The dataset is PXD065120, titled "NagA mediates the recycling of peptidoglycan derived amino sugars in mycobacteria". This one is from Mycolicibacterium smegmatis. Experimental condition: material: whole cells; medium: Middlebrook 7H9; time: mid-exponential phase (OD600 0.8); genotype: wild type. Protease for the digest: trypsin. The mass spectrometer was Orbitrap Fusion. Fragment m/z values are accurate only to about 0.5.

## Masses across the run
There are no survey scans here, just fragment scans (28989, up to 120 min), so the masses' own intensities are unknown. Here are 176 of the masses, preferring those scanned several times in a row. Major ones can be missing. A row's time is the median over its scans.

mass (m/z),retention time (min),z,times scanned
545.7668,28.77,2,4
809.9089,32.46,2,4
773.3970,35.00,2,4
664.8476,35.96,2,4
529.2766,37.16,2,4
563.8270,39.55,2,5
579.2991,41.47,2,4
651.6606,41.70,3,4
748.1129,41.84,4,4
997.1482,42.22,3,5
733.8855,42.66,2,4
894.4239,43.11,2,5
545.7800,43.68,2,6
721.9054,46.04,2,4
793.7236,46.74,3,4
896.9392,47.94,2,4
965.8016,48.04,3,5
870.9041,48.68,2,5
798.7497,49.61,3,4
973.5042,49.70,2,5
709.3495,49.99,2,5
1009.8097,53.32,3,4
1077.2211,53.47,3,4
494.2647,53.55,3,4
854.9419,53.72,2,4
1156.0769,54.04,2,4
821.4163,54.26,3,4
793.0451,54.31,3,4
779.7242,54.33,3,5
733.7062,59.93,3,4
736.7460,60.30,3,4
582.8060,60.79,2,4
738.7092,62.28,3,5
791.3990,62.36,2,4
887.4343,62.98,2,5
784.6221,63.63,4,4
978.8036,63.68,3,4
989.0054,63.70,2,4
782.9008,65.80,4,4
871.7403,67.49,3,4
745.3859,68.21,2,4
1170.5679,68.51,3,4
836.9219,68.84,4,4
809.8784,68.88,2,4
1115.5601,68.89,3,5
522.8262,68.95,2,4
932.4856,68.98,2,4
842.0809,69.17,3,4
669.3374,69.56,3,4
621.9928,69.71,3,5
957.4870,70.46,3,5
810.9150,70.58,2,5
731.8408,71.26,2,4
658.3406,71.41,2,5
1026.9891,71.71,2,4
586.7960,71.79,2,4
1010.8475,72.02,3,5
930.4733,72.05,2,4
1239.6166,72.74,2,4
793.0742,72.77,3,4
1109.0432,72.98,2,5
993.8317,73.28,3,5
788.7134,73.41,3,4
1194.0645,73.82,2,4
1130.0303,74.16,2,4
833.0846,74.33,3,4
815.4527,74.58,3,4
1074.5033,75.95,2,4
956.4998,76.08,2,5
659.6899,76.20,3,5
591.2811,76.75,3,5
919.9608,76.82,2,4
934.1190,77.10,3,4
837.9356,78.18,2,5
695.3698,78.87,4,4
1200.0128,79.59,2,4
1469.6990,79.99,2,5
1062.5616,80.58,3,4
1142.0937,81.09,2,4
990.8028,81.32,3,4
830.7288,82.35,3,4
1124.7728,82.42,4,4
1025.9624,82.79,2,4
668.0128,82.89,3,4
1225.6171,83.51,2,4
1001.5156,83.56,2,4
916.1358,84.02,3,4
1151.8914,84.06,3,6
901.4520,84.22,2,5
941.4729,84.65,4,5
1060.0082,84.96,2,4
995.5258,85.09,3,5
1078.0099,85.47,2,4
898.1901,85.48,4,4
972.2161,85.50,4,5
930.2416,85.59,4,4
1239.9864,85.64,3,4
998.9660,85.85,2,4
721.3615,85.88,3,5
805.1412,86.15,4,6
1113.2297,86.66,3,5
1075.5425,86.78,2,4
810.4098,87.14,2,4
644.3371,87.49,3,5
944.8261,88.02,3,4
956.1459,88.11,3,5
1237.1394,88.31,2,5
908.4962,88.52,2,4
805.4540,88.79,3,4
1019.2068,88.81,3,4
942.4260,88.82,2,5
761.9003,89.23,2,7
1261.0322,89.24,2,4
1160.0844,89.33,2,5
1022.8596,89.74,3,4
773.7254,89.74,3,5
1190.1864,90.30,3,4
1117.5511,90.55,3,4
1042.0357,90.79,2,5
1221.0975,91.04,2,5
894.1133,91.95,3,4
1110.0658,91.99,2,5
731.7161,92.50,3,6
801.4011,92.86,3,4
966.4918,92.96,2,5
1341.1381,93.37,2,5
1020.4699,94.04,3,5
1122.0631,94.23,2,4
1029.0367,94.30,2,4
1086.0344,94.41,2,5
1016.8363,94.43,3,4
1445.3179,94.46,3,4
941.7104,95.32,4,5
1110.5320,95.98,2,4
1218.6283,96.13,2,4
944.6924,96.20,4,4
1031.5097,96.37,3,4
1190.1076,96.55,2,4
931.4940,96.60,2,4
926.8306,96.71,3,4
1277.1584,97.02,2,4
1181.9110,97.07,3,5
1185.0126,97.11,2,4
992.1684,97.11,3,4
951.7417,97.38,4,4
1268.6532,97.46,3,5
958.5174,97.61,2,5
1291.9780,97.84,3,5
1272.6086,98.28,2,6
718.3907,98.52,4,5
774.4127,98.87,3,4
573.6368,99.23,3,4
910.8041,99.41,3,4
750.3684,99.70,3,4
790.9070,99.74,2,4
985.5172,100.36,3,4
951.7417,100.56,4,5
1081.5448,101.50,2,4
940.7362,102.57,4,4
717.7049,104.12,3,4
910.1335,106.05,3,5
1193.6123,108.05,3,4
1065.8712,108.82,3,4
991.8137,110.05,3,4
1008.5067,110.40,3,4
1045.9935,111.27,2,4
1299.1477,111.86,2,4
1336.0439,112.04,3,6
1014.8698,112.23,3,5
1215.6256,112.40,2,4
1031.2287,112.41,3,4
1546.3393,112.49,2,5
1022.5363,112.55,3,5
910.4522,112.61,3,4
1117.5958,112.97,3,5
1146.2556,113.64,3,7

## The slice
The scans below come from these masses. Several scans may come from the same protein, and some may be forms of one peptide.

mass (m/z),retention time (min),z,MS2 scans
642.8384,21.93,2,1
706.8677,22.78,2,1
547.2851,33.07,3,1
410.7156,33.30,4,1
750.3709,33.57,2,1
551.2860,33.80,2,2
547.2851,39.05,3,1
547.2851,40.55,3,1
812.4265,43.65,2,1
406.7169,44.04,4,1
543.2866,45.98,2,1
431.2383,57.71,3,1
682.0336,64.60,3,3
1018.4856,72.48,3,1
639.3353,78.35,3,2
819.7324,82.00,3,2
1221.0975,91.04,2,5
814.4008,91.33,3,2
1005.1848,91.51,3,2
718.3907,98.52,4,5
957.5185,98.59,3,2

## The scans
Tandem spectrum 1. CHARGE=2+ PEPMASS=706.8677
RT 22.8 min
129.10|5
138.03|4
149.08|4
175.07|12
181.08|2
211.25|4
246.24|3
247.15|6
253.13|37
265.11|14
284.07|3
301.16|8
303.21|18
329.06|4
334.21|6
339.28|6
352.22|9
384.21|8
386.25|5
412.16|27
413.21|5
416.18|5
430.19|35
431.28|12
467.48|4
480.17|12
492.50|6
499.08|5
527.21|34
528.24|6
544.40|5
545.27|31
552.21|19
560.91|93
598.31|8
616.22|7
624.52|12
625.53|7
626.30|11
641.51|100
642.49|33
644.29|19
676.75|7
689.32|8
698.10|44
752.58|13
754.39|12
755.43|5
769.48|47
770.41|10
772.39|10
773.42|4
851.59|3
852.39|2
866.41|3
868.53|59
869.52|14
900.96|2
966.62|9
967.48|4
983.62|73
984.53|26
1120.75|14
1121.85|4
Ion assignments:
y1	175.07
y2	246.24
a2	265.11
y3	303.21
b3-H2O	412.16
b3-H2O iso1	413.21
b3	430.19
y4	431.28
y9^2	492.50
b4-H2O	527.21
y5	544.40
b4	545.27
y10^2	560.91
a5	616.22
b5-H2O	626.30
y6	641.51
y6 iso1	642.49
b5	644.29
parent-H2O^2	698.10
b6-H2O	754.39
y7	769.48
y7 iso1	770.41
b6	772.39
b6 iso1	773.42
y8-NH3	851.59
y8	868.53
y8 iso1	869.52
y9-NH3	966.62
y9-NH3 iso1	967.48
y9	983.62
y9 iso1	984.53
y10	1120.75
y10 iso1	1121.85
Best candidate: EYHDVQPLKGAR [99%]
From: Adenosylhomocysteinase (ahcY, A4ZHR8)

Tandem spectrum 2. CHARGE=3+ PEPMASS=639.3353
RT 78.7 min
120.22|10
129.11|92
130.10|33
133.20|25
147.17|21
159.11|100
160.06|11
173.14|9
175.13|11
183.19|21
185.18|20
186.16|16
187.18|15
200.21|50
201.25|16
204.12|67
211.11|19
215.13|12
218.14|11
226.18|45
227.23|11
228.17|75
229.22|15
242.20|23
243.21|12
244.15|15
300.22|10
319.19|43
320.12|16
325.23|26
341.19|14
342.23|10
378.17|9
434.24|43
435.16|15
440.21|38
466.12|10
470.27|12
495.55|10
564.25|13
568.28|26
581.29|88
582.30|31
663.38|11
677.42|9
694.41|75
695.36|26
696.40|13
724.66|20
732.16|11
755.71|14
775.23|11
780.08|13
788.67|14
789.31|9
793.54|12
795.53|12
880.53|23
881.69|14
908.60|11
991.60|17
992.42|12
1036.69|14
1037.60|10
Ion assignments:
imm. F	120.22
y1-H2O	129.11
y1	147.17
imm. W	159.11
a2	200.21
y2	204.12
b2-NH3	211.11
b2	228.17
y3	319.19
b3	341.19
y4	434.24
y4 iso1	435.16
y5-NH3	564.25
y5	581.29
y5 iso1	582.30
b6-NH3 or y6-NH3	677.42
y6 or b6	694.41
y12^2	724.66
y13^2	788.67
b7	793.54
y7	880.53
y7 iso1	881.69
b8	908.60
b9	1036.69
b9 iso1	1037.60
Best candidate: INIKPQVDQWIFDDGK [99%]
From: Adenosylhomocysteinase (ahcY, A4ZHR8)

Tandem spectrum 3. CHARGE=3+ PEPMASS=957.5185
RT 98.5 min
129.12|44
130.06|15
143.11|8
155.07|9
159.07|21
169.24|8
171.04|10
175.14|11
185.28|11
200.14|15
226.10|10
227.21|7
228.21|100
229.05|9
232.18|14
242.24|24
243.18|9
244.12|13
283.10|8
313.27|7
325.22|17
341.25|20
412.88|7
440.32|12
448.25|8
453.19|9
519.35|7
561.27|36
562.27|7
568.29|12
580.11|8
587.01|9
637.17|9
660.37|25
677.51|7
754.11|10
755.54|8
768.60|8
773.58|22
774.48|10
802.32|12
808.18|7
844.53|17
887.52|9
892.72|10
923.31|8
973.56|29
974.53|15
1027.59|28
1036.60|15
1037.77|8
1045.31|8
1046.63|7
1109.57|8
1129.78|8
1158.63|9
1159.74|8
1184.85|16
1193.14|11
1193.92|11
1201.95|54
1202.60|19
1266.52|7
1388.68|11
Relative to scan 2, the neutral mass is about 954.55 Da heavier. Shared peaks include that scan's b2, b3 and b9. Moved by the same mass, divided by the ion's charge: scan 2's y2 to 1158.63 (y11 here), y4 to 1388.68 (y13 here), y12^2 to 1201.95 (y21^2 here).
Ion assignments:
imm. W	159.07
y1	175.14
a2	200.14
b2	228.21
y2	232.18
a3	313.27
b3	341.25
y4	448.25
y5	561.27
y5 iso1	562.27
y11^2	580.11
y6	660.37
b6-NH3	677.51
y7-H2O	755.54
y14^2	768.60
y7	773.58
y7 iso1	774.48
y9	973.56
y9 iso1	974.53
b9	1036.60
b9 iso1	1037.77
y11	1158.63
y11 iso1	1159.74
y21^2	1201.95
y13	1388.68
Best candidate: INIKPQVDQWIFDDGKSIIVLSEGR [99%]
From: Adenosylhomocysteinase (ahcY, A4ZHR8)

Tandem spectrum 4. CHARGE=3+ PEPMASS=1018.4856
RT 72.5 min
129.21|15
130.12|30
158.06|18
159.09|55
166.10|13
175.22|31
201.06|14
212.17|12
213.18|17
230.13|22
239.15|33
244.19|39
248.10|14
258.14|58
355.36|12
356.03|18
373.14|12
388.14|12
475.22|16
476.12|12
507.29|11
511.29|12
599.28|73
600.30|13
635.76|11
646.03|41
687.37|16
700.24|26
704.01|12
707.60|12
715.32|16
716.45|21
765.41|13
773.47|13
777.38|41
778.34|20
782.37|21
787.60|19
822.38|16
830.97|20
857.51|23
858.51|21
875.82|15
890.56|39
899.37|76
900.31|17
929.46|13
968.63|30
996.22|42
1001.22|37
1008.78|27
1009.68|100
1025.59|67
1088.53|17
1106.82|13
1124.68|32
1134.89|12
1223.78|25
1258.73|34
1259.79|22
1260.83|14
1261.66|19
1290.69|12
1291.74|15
Ion assignments:
y1-H2O	129.21
imm. W	159.09
a2	230.13
y2	244.19
b2	258.14
y3	373.14
y5	599.28
y5 iso1	600.30
y6	700.24
b15^2	830.97
b16-H2O^2	857.51
y9	968.63
y10	1025.59
y22^2	1088.53
y11	1124.68
y12	1223.78
Best candidate: WASC[+57.0215]NIFSTQDHAAAAVVVGPNGTPEEPK [90%]
From: Adenosylhomocysteinase (ahcY, A4ZHR8)

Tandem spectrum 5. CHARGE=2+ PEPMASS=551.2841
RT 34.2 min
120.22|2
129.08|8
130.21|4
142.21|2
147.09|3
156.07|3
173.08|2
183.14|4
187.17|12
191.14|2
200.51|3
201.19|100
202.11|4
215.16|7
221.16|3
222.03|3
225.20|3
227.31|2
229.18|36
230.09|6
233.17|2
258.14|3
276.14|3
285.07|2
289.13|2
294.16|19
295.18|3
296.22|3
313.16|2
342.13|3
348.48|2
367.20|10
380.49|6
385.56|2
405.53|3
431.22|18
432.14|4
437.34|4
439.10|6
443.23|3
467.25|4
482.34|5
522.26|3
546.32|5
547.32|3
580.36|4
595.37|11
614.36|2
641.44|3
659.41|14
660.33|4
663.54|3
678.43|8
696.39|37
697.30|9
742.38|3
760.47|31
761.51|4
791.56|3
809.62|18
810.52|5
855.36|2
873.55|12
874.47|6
Ion assignments:
y1-H2O	129.08
y1	147.09
a2	201.19
b2	229.18
y2	294.16
y3	431.22
y3 iso1	432.14
y7^2	437.34
b4	443.23
y4	546.32
y5-H2O	641.44
y5	659.41
y5 iso1	660.33
y6-H2O	742.38
y6	760.47
y6 iso1	761.51
y7	873.55
y7 iso1	874.47
Best candidate: DIITLDHM[+15.9949]K [99%]
From: Adenosylhomocysteinase (ahcY, A4ZHR8)

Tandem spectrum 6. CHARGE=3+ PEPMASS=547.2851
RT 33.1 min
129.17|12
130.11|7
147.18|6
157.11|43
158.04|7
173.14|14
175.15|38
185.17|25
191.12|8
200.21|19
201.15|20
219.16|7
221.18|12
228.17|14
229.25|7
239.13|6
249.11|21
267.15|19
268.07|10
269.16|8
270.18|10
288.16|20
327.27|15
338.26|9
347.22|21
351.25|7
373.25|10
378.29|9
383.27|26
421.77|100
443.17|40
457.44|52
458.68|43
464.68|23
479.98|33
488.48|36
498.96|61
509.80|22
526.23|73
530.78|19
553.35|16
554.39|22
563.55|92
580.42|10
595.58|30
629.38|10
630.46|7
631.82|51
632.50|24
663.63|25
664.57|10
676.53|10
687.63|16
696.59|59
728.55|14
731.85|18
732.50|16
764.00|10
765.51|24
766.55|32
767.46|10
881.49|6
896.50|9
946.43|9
Ion assignments:
a2 or y1-H2O	157.11
y1	175.15
b2	185.17
y11^3	443.17
y8^2	457.44
y13^3	509.80
y9^2	530.78
b10-H2O^2	554.39
b10^2	563.55
b5	580.42
y10^2	595.58
y5-NH3	629.38
y12^2	728.55
y13^2	764.00
b8	881.49
Best candidate: LAEHEM[+15.9949]PGLMALRR [99%]
From: Adenosylhomocysteinase (ahcY, A4ZHR8)

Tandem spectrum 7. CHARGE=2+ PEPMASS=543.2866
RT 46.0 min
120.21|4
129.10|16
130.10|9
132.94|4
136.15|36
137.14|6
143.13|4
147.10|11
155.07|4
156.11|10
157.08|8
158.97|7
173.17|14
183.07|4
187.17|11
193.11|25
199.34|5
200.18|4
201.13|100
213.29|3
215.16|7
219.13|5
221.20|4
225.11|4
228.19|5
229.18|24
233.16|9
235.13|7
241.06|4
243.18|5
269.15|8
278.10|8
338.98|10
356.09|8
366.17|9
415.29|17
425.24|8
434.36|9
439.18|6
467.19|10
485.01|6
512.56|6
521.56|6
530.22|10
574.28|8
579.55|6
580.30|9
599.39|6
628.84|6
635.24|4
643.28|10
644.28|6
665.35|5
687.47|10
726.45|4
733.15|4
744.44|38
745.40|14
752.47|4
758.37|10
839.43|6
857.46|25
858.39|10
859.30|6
Compared with scan 5, this peptide measures about 15.99 Da lighter. The peaks in common include that scan's b2 and y1. Shifted by that mass: that scan's y2 to 278.10, y3 to 415.29, y4 to 530.22, y5 to 643.28, y6 to 744.44.
Ion assignments:
y1-H2O	129.10
y1	147.10
a2	201.13
b2	229.18
y2	278.10
y3	415.29
b4-H2O	425.24
y4	530.22
y5	643.28
y6-H2O	726.45
y6	744.44
y6 iso1	745.40
y7-H2O	839.43
y7	857.46
y7 iso1	858.39
Best candidate: DIITLDHMK [99%]
From: Adenosylhomocysteinase (ahcY, A4ZHR8)

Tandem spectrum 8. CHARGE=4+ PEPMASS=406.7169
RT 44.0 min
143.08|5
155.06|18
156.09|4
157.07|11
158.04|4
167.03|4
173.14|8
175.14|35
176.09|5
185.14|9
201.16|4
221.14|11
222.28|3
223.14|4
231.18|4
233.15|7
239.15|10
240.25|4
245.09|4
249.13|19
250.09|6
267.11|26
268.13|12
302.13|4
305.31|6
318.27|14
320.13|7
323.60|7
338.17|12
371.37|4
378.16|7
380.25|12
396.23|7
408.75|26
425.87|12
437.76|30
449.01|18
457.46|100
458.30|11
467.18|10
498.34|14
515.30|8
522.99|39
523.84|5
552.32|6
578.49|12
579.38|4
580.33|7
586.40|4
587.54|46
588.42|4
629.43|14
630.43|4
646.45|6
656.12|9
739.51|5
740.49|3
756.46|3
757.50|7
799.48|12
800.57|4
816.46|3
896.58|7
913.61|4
Compared with scan 6, the neutral mass is about 15.99 Da lighter. Recurring here: that scan's b2, b5, y1 and y8^2. Shifted by that mass, divided by the ion's charge: that scan's y9^2 to 522.99, y10^2 to 587.54, y11^3 to 437.76.
Ion assignments:
a2 or y1-H2O	157.07
y1	175.14
b2	185.14
y6^2	380.25
y7^2	408.75
y11^3	437.76
y8^2	457.46
y4	515.30
y9^2	522.99
y10-H2O^2	578.49
b5	580.33
y10^2	587.54
y5-NH3	629.43
y5-NH3 iso1	630.43
y5	646.45
y11^2	656.12
y7-NH3	799.48
y7-NH3 iso1	800.57
y7	816.46
y8	913.61
Best candidate: LAEHEMPGLMALRR [99%]
From: Adenosylhomocysteinase (ahcY, A4ZHR8)

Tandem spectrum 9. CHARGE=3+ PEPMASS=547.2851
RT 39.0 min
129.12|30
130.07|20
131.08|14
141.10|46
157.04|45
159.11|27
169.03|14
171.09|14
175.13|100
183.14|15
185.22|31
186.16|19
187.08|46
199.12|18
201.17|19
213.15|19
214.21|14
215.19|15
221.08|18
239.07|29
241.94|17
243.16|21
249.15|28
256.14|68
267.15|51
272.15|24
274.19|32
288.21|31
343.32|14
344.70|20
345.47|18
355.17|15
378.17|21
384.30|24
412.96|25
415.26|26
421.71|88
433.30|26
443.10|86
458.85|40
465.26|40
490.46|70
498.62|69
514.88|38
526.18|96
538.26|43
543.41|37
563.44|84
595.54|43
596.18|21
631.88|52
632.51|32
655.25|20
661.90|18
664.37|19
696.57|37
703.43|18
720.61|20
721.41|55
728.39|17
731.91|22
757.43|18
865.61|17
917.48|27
Same precursor as scan 6, but 6 min later. A modification may sit on another residue here, which would move the fragments between the two sites. The peaks in common include scan 6's b2, b10^2, y1, y10^2, y11^3 and y12^2.
Ion assignments:
a2 or y1-H2O	157.04
y1	175.13
b2	185.22
b8^2 or b4-H2O	433.30
y11^3	443.10
y8^2	465.26
b10^2	563.44
y10^2	595.54
y12^2	728.39
y6-H2O	757.43
Best candidate: LAEHEMPGLM[+15.9949]ALRR [95%]
From: Adenosylhomocysteinase (ahcY, A4ZHR8)

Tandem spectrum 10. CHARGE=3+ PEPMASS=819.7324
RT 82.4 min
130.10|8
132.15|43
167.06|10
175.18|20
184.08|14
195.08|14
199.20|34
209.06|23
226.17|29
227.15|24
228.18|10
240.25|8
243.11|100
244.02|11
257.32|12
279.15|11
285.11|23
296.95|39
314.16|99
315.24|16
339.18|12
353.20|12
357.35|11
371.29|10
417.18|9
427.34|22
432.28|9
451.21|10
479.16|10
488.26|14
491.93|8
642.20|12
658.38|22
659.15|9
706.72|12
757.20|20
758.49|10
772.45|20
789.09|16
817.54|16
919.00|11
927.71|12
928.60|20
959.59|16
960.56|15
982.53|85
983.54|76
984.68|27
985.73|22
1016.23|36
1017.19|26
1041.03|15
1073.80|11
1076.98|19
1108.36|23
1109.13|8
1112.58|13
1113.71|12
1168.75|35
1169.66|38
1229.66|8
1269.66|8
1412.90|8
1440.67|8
Ion assignments:
y1	175.18
b2-NH3	226.17
b2	243.11
b3	314.16
y3	417.18
b4	427.34
y4	488.26
y13^2	789.09
y14^2	817.54
y17^2	959.59
y18^2	1016.23
y20^2	1108.36
Best candidate: NQAILGNIGHFDNEIDM[+15.9949]AALER [90%]
From: Adenosylhomocysteinase (ahcY, A4ZHR8)

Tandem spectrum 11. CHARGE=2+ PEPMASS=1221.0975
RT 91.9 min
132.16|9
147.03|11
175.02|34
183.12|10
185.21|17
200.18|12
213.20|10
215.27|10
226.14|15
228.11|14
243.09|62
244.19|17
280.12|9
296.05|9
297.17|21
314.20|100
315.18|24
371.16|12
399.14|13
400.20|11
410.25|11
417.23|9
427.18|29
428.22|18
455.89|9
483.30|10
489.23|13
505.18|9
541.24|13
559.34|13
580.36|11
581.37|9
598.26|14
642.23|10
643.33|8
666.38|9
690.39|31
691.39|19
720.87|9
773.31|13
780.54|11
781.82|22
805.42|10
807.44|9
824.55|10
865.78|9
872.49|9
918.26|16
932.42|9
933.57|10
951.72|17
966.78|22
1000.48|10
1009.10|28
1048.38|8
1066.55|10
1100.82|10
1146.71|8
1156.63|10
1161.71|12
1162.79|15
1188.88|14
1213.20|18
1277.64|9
Relative to scan 10, the neutral mass is about 15.99 Da lighter. The peaks in common include that scan's b2, b3, b4, y1 and y3. Moved by the same mass, divided by the ion's charge: that scan's y17^2 to 951.72.
Ion assignments:
y1	175.02
b2-NH3	226.14
b2	243.09
b3-H2O	296.05
b3-NH3	297.17
b3	314.20
a4 or y3-H2O	399.14
b4-NH3	410.25
y3	417.23
b4	427.18
y5	559.34
b6-NH3	580.36
y6	690.39
y7	805.42
b8-NH3	807.44
b8	824.55
y17^2	951.72
b10-H2O	1000.48
Best candidate: NQAILGNIGHFDNEIDMAALER [99%]
From: Adenosylhomocysteinase (ahcY, A4ZHR8)

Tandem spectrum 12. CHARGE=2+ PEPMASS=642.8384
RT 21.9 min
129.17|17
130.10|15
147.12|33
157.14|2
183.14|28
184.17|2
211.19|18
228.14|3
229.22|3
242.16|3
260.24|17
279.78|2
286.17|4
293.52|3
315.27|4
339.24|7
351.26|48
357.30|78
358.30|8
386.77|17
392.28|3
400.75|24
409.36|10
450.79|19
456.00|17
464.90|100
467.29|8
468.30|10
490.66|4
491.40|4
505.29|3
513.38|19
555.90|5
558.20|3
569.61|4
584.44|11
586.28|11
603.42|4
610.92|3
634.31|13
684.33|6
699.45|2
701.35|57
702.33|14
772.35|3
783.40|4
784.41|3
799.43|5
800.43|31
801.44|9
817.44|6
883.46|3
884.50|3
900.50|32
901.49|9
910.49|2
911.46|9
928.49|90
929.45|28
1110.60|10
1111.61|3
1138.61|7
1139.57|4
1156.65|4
Ion assignments:
a1 or y1-H2O	129.17
y1	147.12
y2-H2O	242.16
y2	260.24
b2	286.17
y3-H2O	339.24
b5^2	351.26
y3	357.30
y3 iso1	358.30
b6^2	400.75
b7^2	464.90
y4-H2O	467.29
y4-NH3	468.30
b8^2	513.38
y5	584.44
b4	586.28
b5-NH3	684.33
y6	699.45
b5	701.35
b5 iso1	702.33
b6-NH3	783.40
b6-NH3 iso1	784.41
b6	800.43
b6 iso1	801.44
a7	900.50
b7-H2O	910.49
b7-NH3	911.46
b7	928.49
b7 iso1	929.45
y9-H2O or a9	1110.60
b9	1138.61
b9 iso1	1139.57
Best candidate: REYHDVQPLK [99%]
From: Adenosylhomocysteinase (ahcY, A4ZHR8)

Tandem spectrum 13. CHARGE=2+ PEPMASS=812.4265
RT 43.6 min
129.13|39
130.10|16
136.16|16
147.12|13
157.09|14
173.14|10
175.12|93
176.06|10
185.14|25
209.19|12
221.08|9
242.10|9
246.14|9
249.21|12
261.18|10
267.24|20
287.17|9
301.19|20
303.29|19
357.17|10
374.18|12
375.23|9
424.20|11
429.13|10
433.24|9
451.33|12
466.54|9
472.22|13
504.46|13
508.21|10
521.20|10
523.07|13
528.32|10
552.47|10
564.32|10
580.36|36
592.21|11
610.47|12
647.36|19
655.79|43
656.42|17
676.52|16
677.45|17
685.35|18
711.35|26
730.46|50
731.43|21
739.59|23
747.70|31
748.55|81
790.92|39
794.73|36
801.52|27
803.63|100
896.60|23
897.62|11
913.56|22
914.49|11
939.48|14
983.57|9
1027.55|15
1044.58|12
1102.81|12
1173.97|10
Same neutral mass as scan 8, in a different charge state and at about the same time. Recurring here: scan 8's b2, b5, y1, y8, y9^2 and y11^2.
Ion assignments:
y1-H2O or a2	157.09
y1	175.12
b2	185.14
b4-H2O	433.24
b4	451.33
y9^2	523.07
b5	580.36
y11^2	655.79
b6	711.35
parent-H2O^2	803.63
y8	913.56
y8 iso1	914.49
y9-NH3	1027.55
y9	1044.58
Best candidate: LAEHEMPGLMALRR [99%]
From: Adenosylhomocysteinase (ahcY, A4ZHR8)

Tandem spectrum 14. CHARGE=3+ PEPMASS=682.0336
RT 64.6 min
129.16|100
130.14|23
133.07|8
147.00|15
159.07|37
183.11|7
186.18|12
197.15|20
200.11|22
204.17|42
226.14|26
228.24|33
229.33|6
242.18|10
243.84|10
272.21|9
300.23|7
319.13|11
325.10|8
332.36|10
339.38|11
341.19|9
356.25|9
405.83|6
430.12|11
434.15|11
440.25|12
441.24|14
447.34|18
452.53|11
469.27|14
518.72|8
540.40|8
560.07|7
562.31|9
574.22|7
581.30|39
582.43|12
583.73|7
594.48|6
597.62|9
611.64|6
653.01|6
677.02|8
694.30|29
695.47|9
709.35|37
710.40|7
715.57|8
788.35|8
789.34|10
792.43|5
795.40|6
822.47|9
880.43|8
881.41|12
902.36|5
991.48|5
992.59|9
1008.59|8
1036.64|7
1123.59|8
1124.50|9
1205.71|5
Relative to scan 2, the neutral mass is about 128.09 Da heavier. Shared peaks include scan 2's y1, y2, y3, y4, y5, y7 and y13^2. Shifted by that mass: scan 2's b2 to 356.25 (b3 here), b3 to 469.27 (b4 here), b8 to 1036.64 (b9 here).
Ion assignments:
y1-H2O	129.16
y1	147.00
imm. W	159.07
y2-H2O	186.18
y2	204.17
b2	242.18
y3	319.13
b3	356.25
y4	434.15
b4	469.27
b9^2	518.72
y9^2	562.31
y5	581.30
y5 iso1	582.43
y10^2	611.64
y6	694.30
y6 iso1	695.47
y13^2	788.35
b7	822.47
y7	880.43
y8-NH3	991.48
b9	1036.64
y9	1123.59
Best candidate: KINIKPQVDQWIFDDGK [99%]
From: Adenosylhomocysteinase (ahcY, A4ZHR8)

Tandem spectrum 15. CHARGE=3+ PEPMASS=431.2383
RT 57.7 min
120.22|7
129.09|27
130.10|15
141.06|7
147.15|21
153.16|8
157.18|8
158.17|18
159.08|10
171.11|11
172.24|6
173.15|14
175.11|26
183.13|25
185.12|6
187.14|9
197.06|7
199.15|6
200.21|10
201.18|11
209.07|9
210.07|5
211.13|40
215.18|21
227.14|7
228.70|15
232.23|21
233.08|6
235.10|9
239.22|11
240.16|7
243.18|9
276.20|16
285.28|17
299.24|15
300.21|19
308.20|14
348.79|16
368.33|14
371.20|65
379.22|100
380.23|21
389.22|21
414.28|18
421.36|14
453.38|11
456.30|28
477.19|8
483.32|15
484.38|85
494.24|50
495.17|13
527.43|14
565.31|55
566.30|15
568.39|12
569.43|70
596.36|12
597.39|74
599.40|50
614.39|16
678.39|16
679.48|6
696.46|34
Ion assignments:
imm. F	120.22
y1-H2O	157.18
y1	175.11
a2	200.21
b2-NH3	211.13
y2-NH3	215.18
y2	232.23
b3	299.24
y3	379.22
y3 iso1	380.23
b4	414.28
y4-NH3	477.19
y4	494.24
y4 iso1	495.17
b5	527.43
y5	565.31
y5 iso1	566.30
b6-H2O	596.36
b6	614.39
y6	678.39
y6 iso1	679.48
Best candidate: KVADLSLADFGR [99%]
From: Adenosylhomocysteinase (ahcY, A4ZHR8)

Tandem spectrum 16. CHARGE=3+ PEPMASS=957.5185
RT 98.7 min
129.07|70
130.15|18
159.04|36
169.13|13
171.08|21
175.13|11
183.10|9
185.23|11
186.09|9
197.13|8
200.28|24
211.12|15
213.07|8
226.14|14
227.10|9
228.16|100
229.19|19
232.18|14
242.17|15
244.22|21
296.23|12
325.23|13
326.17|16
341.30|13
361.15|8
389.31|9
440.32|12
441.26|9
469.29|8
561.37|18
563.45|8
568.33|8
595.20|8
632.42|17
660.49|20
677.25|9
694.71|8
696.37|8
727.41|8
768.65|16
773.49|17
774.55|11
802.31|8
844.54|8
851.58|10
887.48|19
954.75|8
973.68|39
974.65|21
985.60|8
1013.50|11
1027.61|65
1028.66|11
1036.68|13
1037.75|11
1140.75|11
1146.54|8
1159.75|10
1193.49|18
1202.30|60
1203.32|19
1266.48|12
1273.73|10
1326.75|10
Same precursor as scan 3 and at about the same time. The peaks in common include that scan's b9, y1, y2, y5, y6, y7, y9 and y14^2.
Ion assignments:
imm. W	159.04
y1	175.13
a2	200.28
b2-NH3	211.12
b2	228.16
y2	232.18
b3	341.30
y3	361.15
b4	469.29
y5	561.37
y6	660.49
y14^2	768.65
y7	773.49
y7 iso1	774.55
y9	973.68
y9 iso1	974.65
b9	1036.68
y11-H2O	1140.75
y12	1273.73
Best candidate: INIKPQVDQWIFDDGKSIIVLSEGR [99%]
From: Adenosylhomocysteinase (ahcY, A4ZHR8)

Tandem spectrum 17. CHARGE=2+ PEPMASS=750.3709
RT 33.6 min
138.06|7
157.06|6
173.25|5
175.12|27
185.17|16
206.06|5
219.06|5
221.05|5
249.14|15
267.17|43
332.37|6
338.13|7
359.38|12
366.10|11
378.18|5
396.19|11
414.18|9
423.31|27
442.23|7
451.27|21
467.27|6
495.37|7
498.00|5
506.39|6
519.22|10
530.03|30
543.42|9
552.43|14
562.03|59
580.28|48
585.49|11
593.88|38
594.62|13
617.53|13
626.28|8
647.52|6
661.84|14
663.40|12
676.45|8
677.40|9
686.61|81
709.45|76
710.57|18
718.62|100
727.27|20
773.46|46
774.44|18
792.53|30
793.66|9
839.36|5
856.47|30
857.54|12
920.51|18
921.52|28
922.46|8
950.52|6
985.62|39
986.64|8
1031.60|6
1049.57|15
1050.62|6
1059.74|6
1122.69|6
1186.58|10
Against scan 6, the neutral mass is about 140.11 Da lighter. Recurring here: scan 6's b2, b5 and y1.
Ion assignments:
y1	175.12
b2	185.17
y3	359.38
a4	423.31
b4	451.27
y4	506.39
b5	580.28
y10^2	593.88
b12^2	663.40
y6	676.45
b6	727.27
y7	773.46
y7 iso1	774.44
y8	920.51
y9-H2O	1031.60
y9	1049.57
y9 iso1	1050.62
y10	1186.58
Best candidate: LAEHEM[+15.9949]PGLM[+15.9949]ALR [99%]
From: Adenosylhomocysteinase (ahcY, A4ZHR8)

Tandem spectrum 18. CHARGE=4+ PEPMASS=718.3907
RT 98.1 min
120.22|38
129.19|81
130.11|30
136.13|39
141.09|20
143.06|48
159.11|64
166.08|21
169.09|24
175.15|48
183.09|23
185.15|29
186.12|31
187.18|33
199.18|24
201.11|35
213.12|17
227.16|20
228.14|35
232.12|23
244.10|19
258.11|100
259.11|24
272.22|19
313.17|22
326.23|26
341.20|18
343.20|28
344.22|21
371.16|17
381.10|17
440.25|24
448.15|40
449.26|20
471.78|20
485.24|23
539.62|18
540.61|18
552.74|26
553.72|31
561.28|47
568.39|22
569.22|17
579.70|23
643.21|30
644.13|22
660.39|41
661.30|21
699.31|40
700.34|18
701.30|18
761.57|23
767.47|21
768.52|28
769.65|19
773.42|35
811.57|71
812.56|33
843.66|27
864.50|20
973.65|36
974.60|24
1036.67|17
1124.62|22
Same neutral mass as scan 3, at another charge and at about the same time. Recurring here: scan 3's y1, y2, y4, y5, y6, y7, y9 and y14^2.
Ion assignments:
imm. F	120.22
imm. W	159.11
y1	175.15
b2	228.14
y2	232.12
a3	313.17
b3	341.20
y3-H2O	343.20
y4	448.15
y5	561.28
y6	660.39
y6 iso1	661.30
y14^2	768.52
y7	773.42
y9	973.65
y9 iso1	974.60
b9	1036.67
Best candidate: INIKPQVDQWIFDDGKSIIVLSEGR [99%]
From: Adenosylhomocysteinase (ahcY, A4ZHR8)

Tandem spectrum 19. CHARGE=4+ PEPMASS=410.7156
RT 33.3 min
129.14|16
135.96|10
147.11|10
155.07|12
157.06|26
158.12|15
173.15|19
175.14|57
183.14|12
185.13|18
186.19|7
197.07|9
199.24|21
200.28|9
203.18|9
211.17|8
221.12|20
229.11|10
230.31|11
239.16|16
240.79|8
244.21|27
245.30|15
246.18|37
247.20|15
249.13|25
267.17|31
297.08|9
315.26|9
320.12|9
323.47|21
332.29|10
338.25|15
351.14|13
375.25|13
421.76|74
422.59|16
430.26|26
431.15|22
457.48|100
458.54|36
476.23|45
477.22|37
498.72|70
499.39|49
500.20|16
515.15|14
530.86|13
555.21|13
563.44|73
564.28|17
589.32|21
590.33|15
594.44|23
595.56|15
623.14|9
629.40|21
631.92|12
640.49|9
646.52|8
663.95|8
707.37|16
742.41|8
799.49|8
Same neutral mass as scan 6, at another charge and at about the same time. The peaks in common include that scan's b2, b10^2, y1, y8^2 and y9^2.
Ion assignments:
a2 or y1-H2O	157.06
y1	175.14
b2	185.13
y8^2	457.48
y4	515.15
y9^2	530.86
b10^2	563.44
y5-NH3	629.40
y5 or b12-H2O^2	646.52
y11^2	663.95
y6-NH3	742.41
Best candidate: LAEHEM[+15.9949]PGLMALRR [99%]
From: Adenosylhomocysteinase (ahcY, A4ZHR8)

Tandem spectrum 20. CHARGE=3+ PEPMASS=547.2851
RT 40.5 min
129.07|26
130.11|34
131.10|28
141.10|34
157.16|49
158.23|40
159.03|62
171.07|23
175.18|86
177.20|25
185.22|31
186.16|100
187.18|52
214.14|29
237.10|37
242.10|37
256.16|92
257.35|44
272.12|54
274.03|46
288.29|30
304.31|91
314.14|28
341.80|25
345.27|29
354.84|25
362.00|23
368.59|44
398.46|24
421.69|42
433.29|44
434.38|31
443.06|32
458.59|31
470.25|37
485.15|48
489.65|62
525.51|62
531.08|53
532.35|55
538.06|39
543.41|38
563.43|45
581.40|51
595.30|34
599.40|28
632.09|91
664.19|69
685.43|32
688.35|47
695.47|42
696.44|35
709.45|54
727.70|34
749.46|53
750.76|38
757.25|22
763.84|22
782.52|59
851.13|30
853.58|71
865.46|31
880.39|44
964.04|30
The same precursor as scan 6, but 7 min later. Shared peaks include that scan's b2, b10^2, y1, y9^2, y10^2 and y13^2.
Ion assignments:
a2 or y1-H2O	157.16
y1	175.18
b2	185.22
b3	314.14
y9^2	531.08
b10^2	563.43
y10^2	595.30
y11^2	664.19
y13^2	763.84
Best candidate: LAEHEM[+15.9949]PGLMALRR [55%]; LAEHEMPGLM[+15.9949]ALRR [45%]
These differ only in where the modification sits.
From: Adenosylhomocysteinase (ahcY, A4ZHR8)

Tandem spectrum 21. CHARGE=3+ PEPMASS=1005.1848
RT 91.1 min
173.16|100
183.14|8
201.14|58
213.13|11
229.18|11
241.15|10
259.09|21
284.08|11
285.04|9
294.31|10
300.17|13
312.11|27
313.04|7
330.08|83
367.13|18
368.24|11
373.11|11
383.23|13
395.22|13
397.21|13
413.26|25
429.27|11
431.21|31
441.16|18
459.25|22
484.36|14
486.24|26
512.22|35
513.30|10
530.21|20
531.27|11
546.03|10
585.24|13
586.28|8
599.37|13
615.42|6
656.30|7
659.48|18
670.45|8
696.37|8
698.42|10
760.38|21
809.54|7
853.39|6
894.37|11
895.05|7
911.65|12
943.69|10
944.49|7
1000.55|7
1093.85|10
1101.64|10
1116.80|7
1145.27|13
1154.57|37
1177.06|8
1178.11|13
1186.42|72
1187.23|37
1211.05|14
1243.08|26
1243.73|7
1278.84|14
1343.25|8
Compared with scan 5, this peptide measures about 1911.98 Da heavier. Shared peaks include scan 5's y3, y5 and y6.
Ion assignments:
a2	173.16
b2-H2O	183.14
b2	201.14
b3-H2O	312.11
b3	330.08
y3-H2O	413.26
y3	431.21
b4-H2O	441.16
b4	459.25
b5-H2O	512.22
b5-H2O iso1	513.30
b5	530.21
y5	659.48
y6	760.38
y16^2	894.37
y17^2	943.69
y9	1101.64
y22-H2O^2	1177.06
b23^2	1178.11
y22^2	1186.42
y23^2	1243.08
Best candidate: TVEEAIGEADIVITATGNKDIITLDHM[+15.9949]K [99%]
From: Adenosylhomocysteinase (ahcY, A4ZHR8)

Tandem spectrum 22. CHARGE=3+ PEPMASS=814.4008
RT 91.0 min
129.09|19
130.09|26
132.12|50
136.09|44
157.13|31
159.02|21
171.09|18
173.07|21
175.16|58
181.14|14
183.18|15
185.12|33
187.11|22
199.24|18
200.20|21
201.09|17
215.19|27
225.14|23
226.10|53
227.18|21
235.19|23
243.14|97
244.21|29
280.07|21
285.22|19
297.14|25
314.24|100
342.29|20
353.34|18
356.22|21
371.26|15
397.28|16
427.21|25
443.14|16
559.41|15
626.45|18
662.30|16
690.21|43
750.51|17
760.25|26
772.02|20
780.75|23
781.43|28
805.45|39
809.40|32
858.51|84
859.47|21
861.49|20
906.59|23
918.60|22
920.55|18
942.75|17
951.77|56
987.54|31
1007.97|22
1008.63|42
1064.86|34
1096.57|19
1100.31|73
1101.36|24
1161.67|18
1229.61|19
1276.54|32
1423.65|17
Same neutral mass as scan 11, in a different charge state. Shared peaks include scan 11's b2, b3, b4, y1, y5, y6, y7 and y17^2.
Ion assignments:
y1-H2O	157.13
y1	175.16
a2	215.19
b2-H2O	225.14
b2-NH3	226.10
b2	243.14
b3-NH3	297.14
b3	314.24
b7^2	356.22
b4	427.21
y5	559.41
y6	690.21
y13-H2O^2	772.02
y13^2	780.75
y7	805.45
y14^2	809.40
y8	918.60
y17^2	951.77
y18^2	1007.97
y19^2	1064.86
y20^2	1100.31
y10	1161.67
y11	1276.54
y12	1423.65
Best candidate: NQAILGNIGHFDNEIDMAALER [99%]
From: Adenosylhomocysteinase (ahcY, A4ZHR8)

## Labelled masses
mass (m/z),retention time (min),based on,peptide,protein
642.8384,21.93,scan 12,REYHDVQPLK,ahcY
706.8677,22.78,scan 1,EYHDVQPLKGAR,ahcY
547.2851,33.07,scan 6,LAEHEM[+15.9949]PGLMALRR,ahcY
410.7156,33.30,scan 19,LAEHEM[+15.9949]PGLMALRR,ahcY
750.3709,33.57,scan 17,LAEHEM[+15.9949]PGLM[+15.9949]ALR,ahcY
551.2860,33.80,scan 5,DIITLDHM[+15.9949]K,ahcY
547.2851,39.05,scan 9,LAEHEMPGLM[+15.9949]ALRR,ahcY
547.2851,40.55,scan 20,LAEHEM[+15.9949]PGLMALRR (site uncertain),ahcY
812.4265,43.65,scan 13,LAEHEMPGLMALRR,ahcY
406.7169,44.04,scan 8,LAEHEMPGLMALRR,ahcY
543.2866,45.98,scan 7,DIITLDHMK,ahcY
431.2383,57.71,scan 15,KVADLSLADFGR,ahcY
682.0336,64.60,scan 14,KINIKPQVDQWIFDDGK,ahcY
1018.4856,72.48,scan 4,WASC[+57.0215]NIFSTQDHAAAAVVVGPNGTPEEPK,ahcY
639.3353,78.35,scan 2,INIKPQVDQWIFDDGK,ahcY
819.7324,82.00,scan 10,NQAILGNIGHFDNEIDM[+15.9949]AALER,ahcY
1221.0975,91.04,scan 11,NQAILGNIGHFDNEIDMAALER,ahcY
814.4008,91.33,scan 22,NQAILGNIGHFDNEIDMAALER,ahcY
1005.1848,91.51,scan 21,TVEEAIGEADIVITATGNKDIITLDHM[+15.9949]K,ahcY
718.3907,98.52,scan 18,INIKPQVDQWIFDDGKSIIVLSEGR,ahcY
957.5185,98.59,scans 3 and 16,INIKPQVDQWIFDDGKSIIVLSEGR,ahcY

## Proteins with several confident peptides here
- Scans 1, 2, 3, 4, 5, 6, 7, 8, 9, 10, 11, 12, 13, 14, 15, 16, 17, 18, 19, 20, 21 and 22: 12 peptides of Adenosylhomocysteinase (ahcY, A4ZHR8). These scans cover residues 15-26, 31-56, 83-111, 314-341, 345-366 and 371-396 of its 485 residues.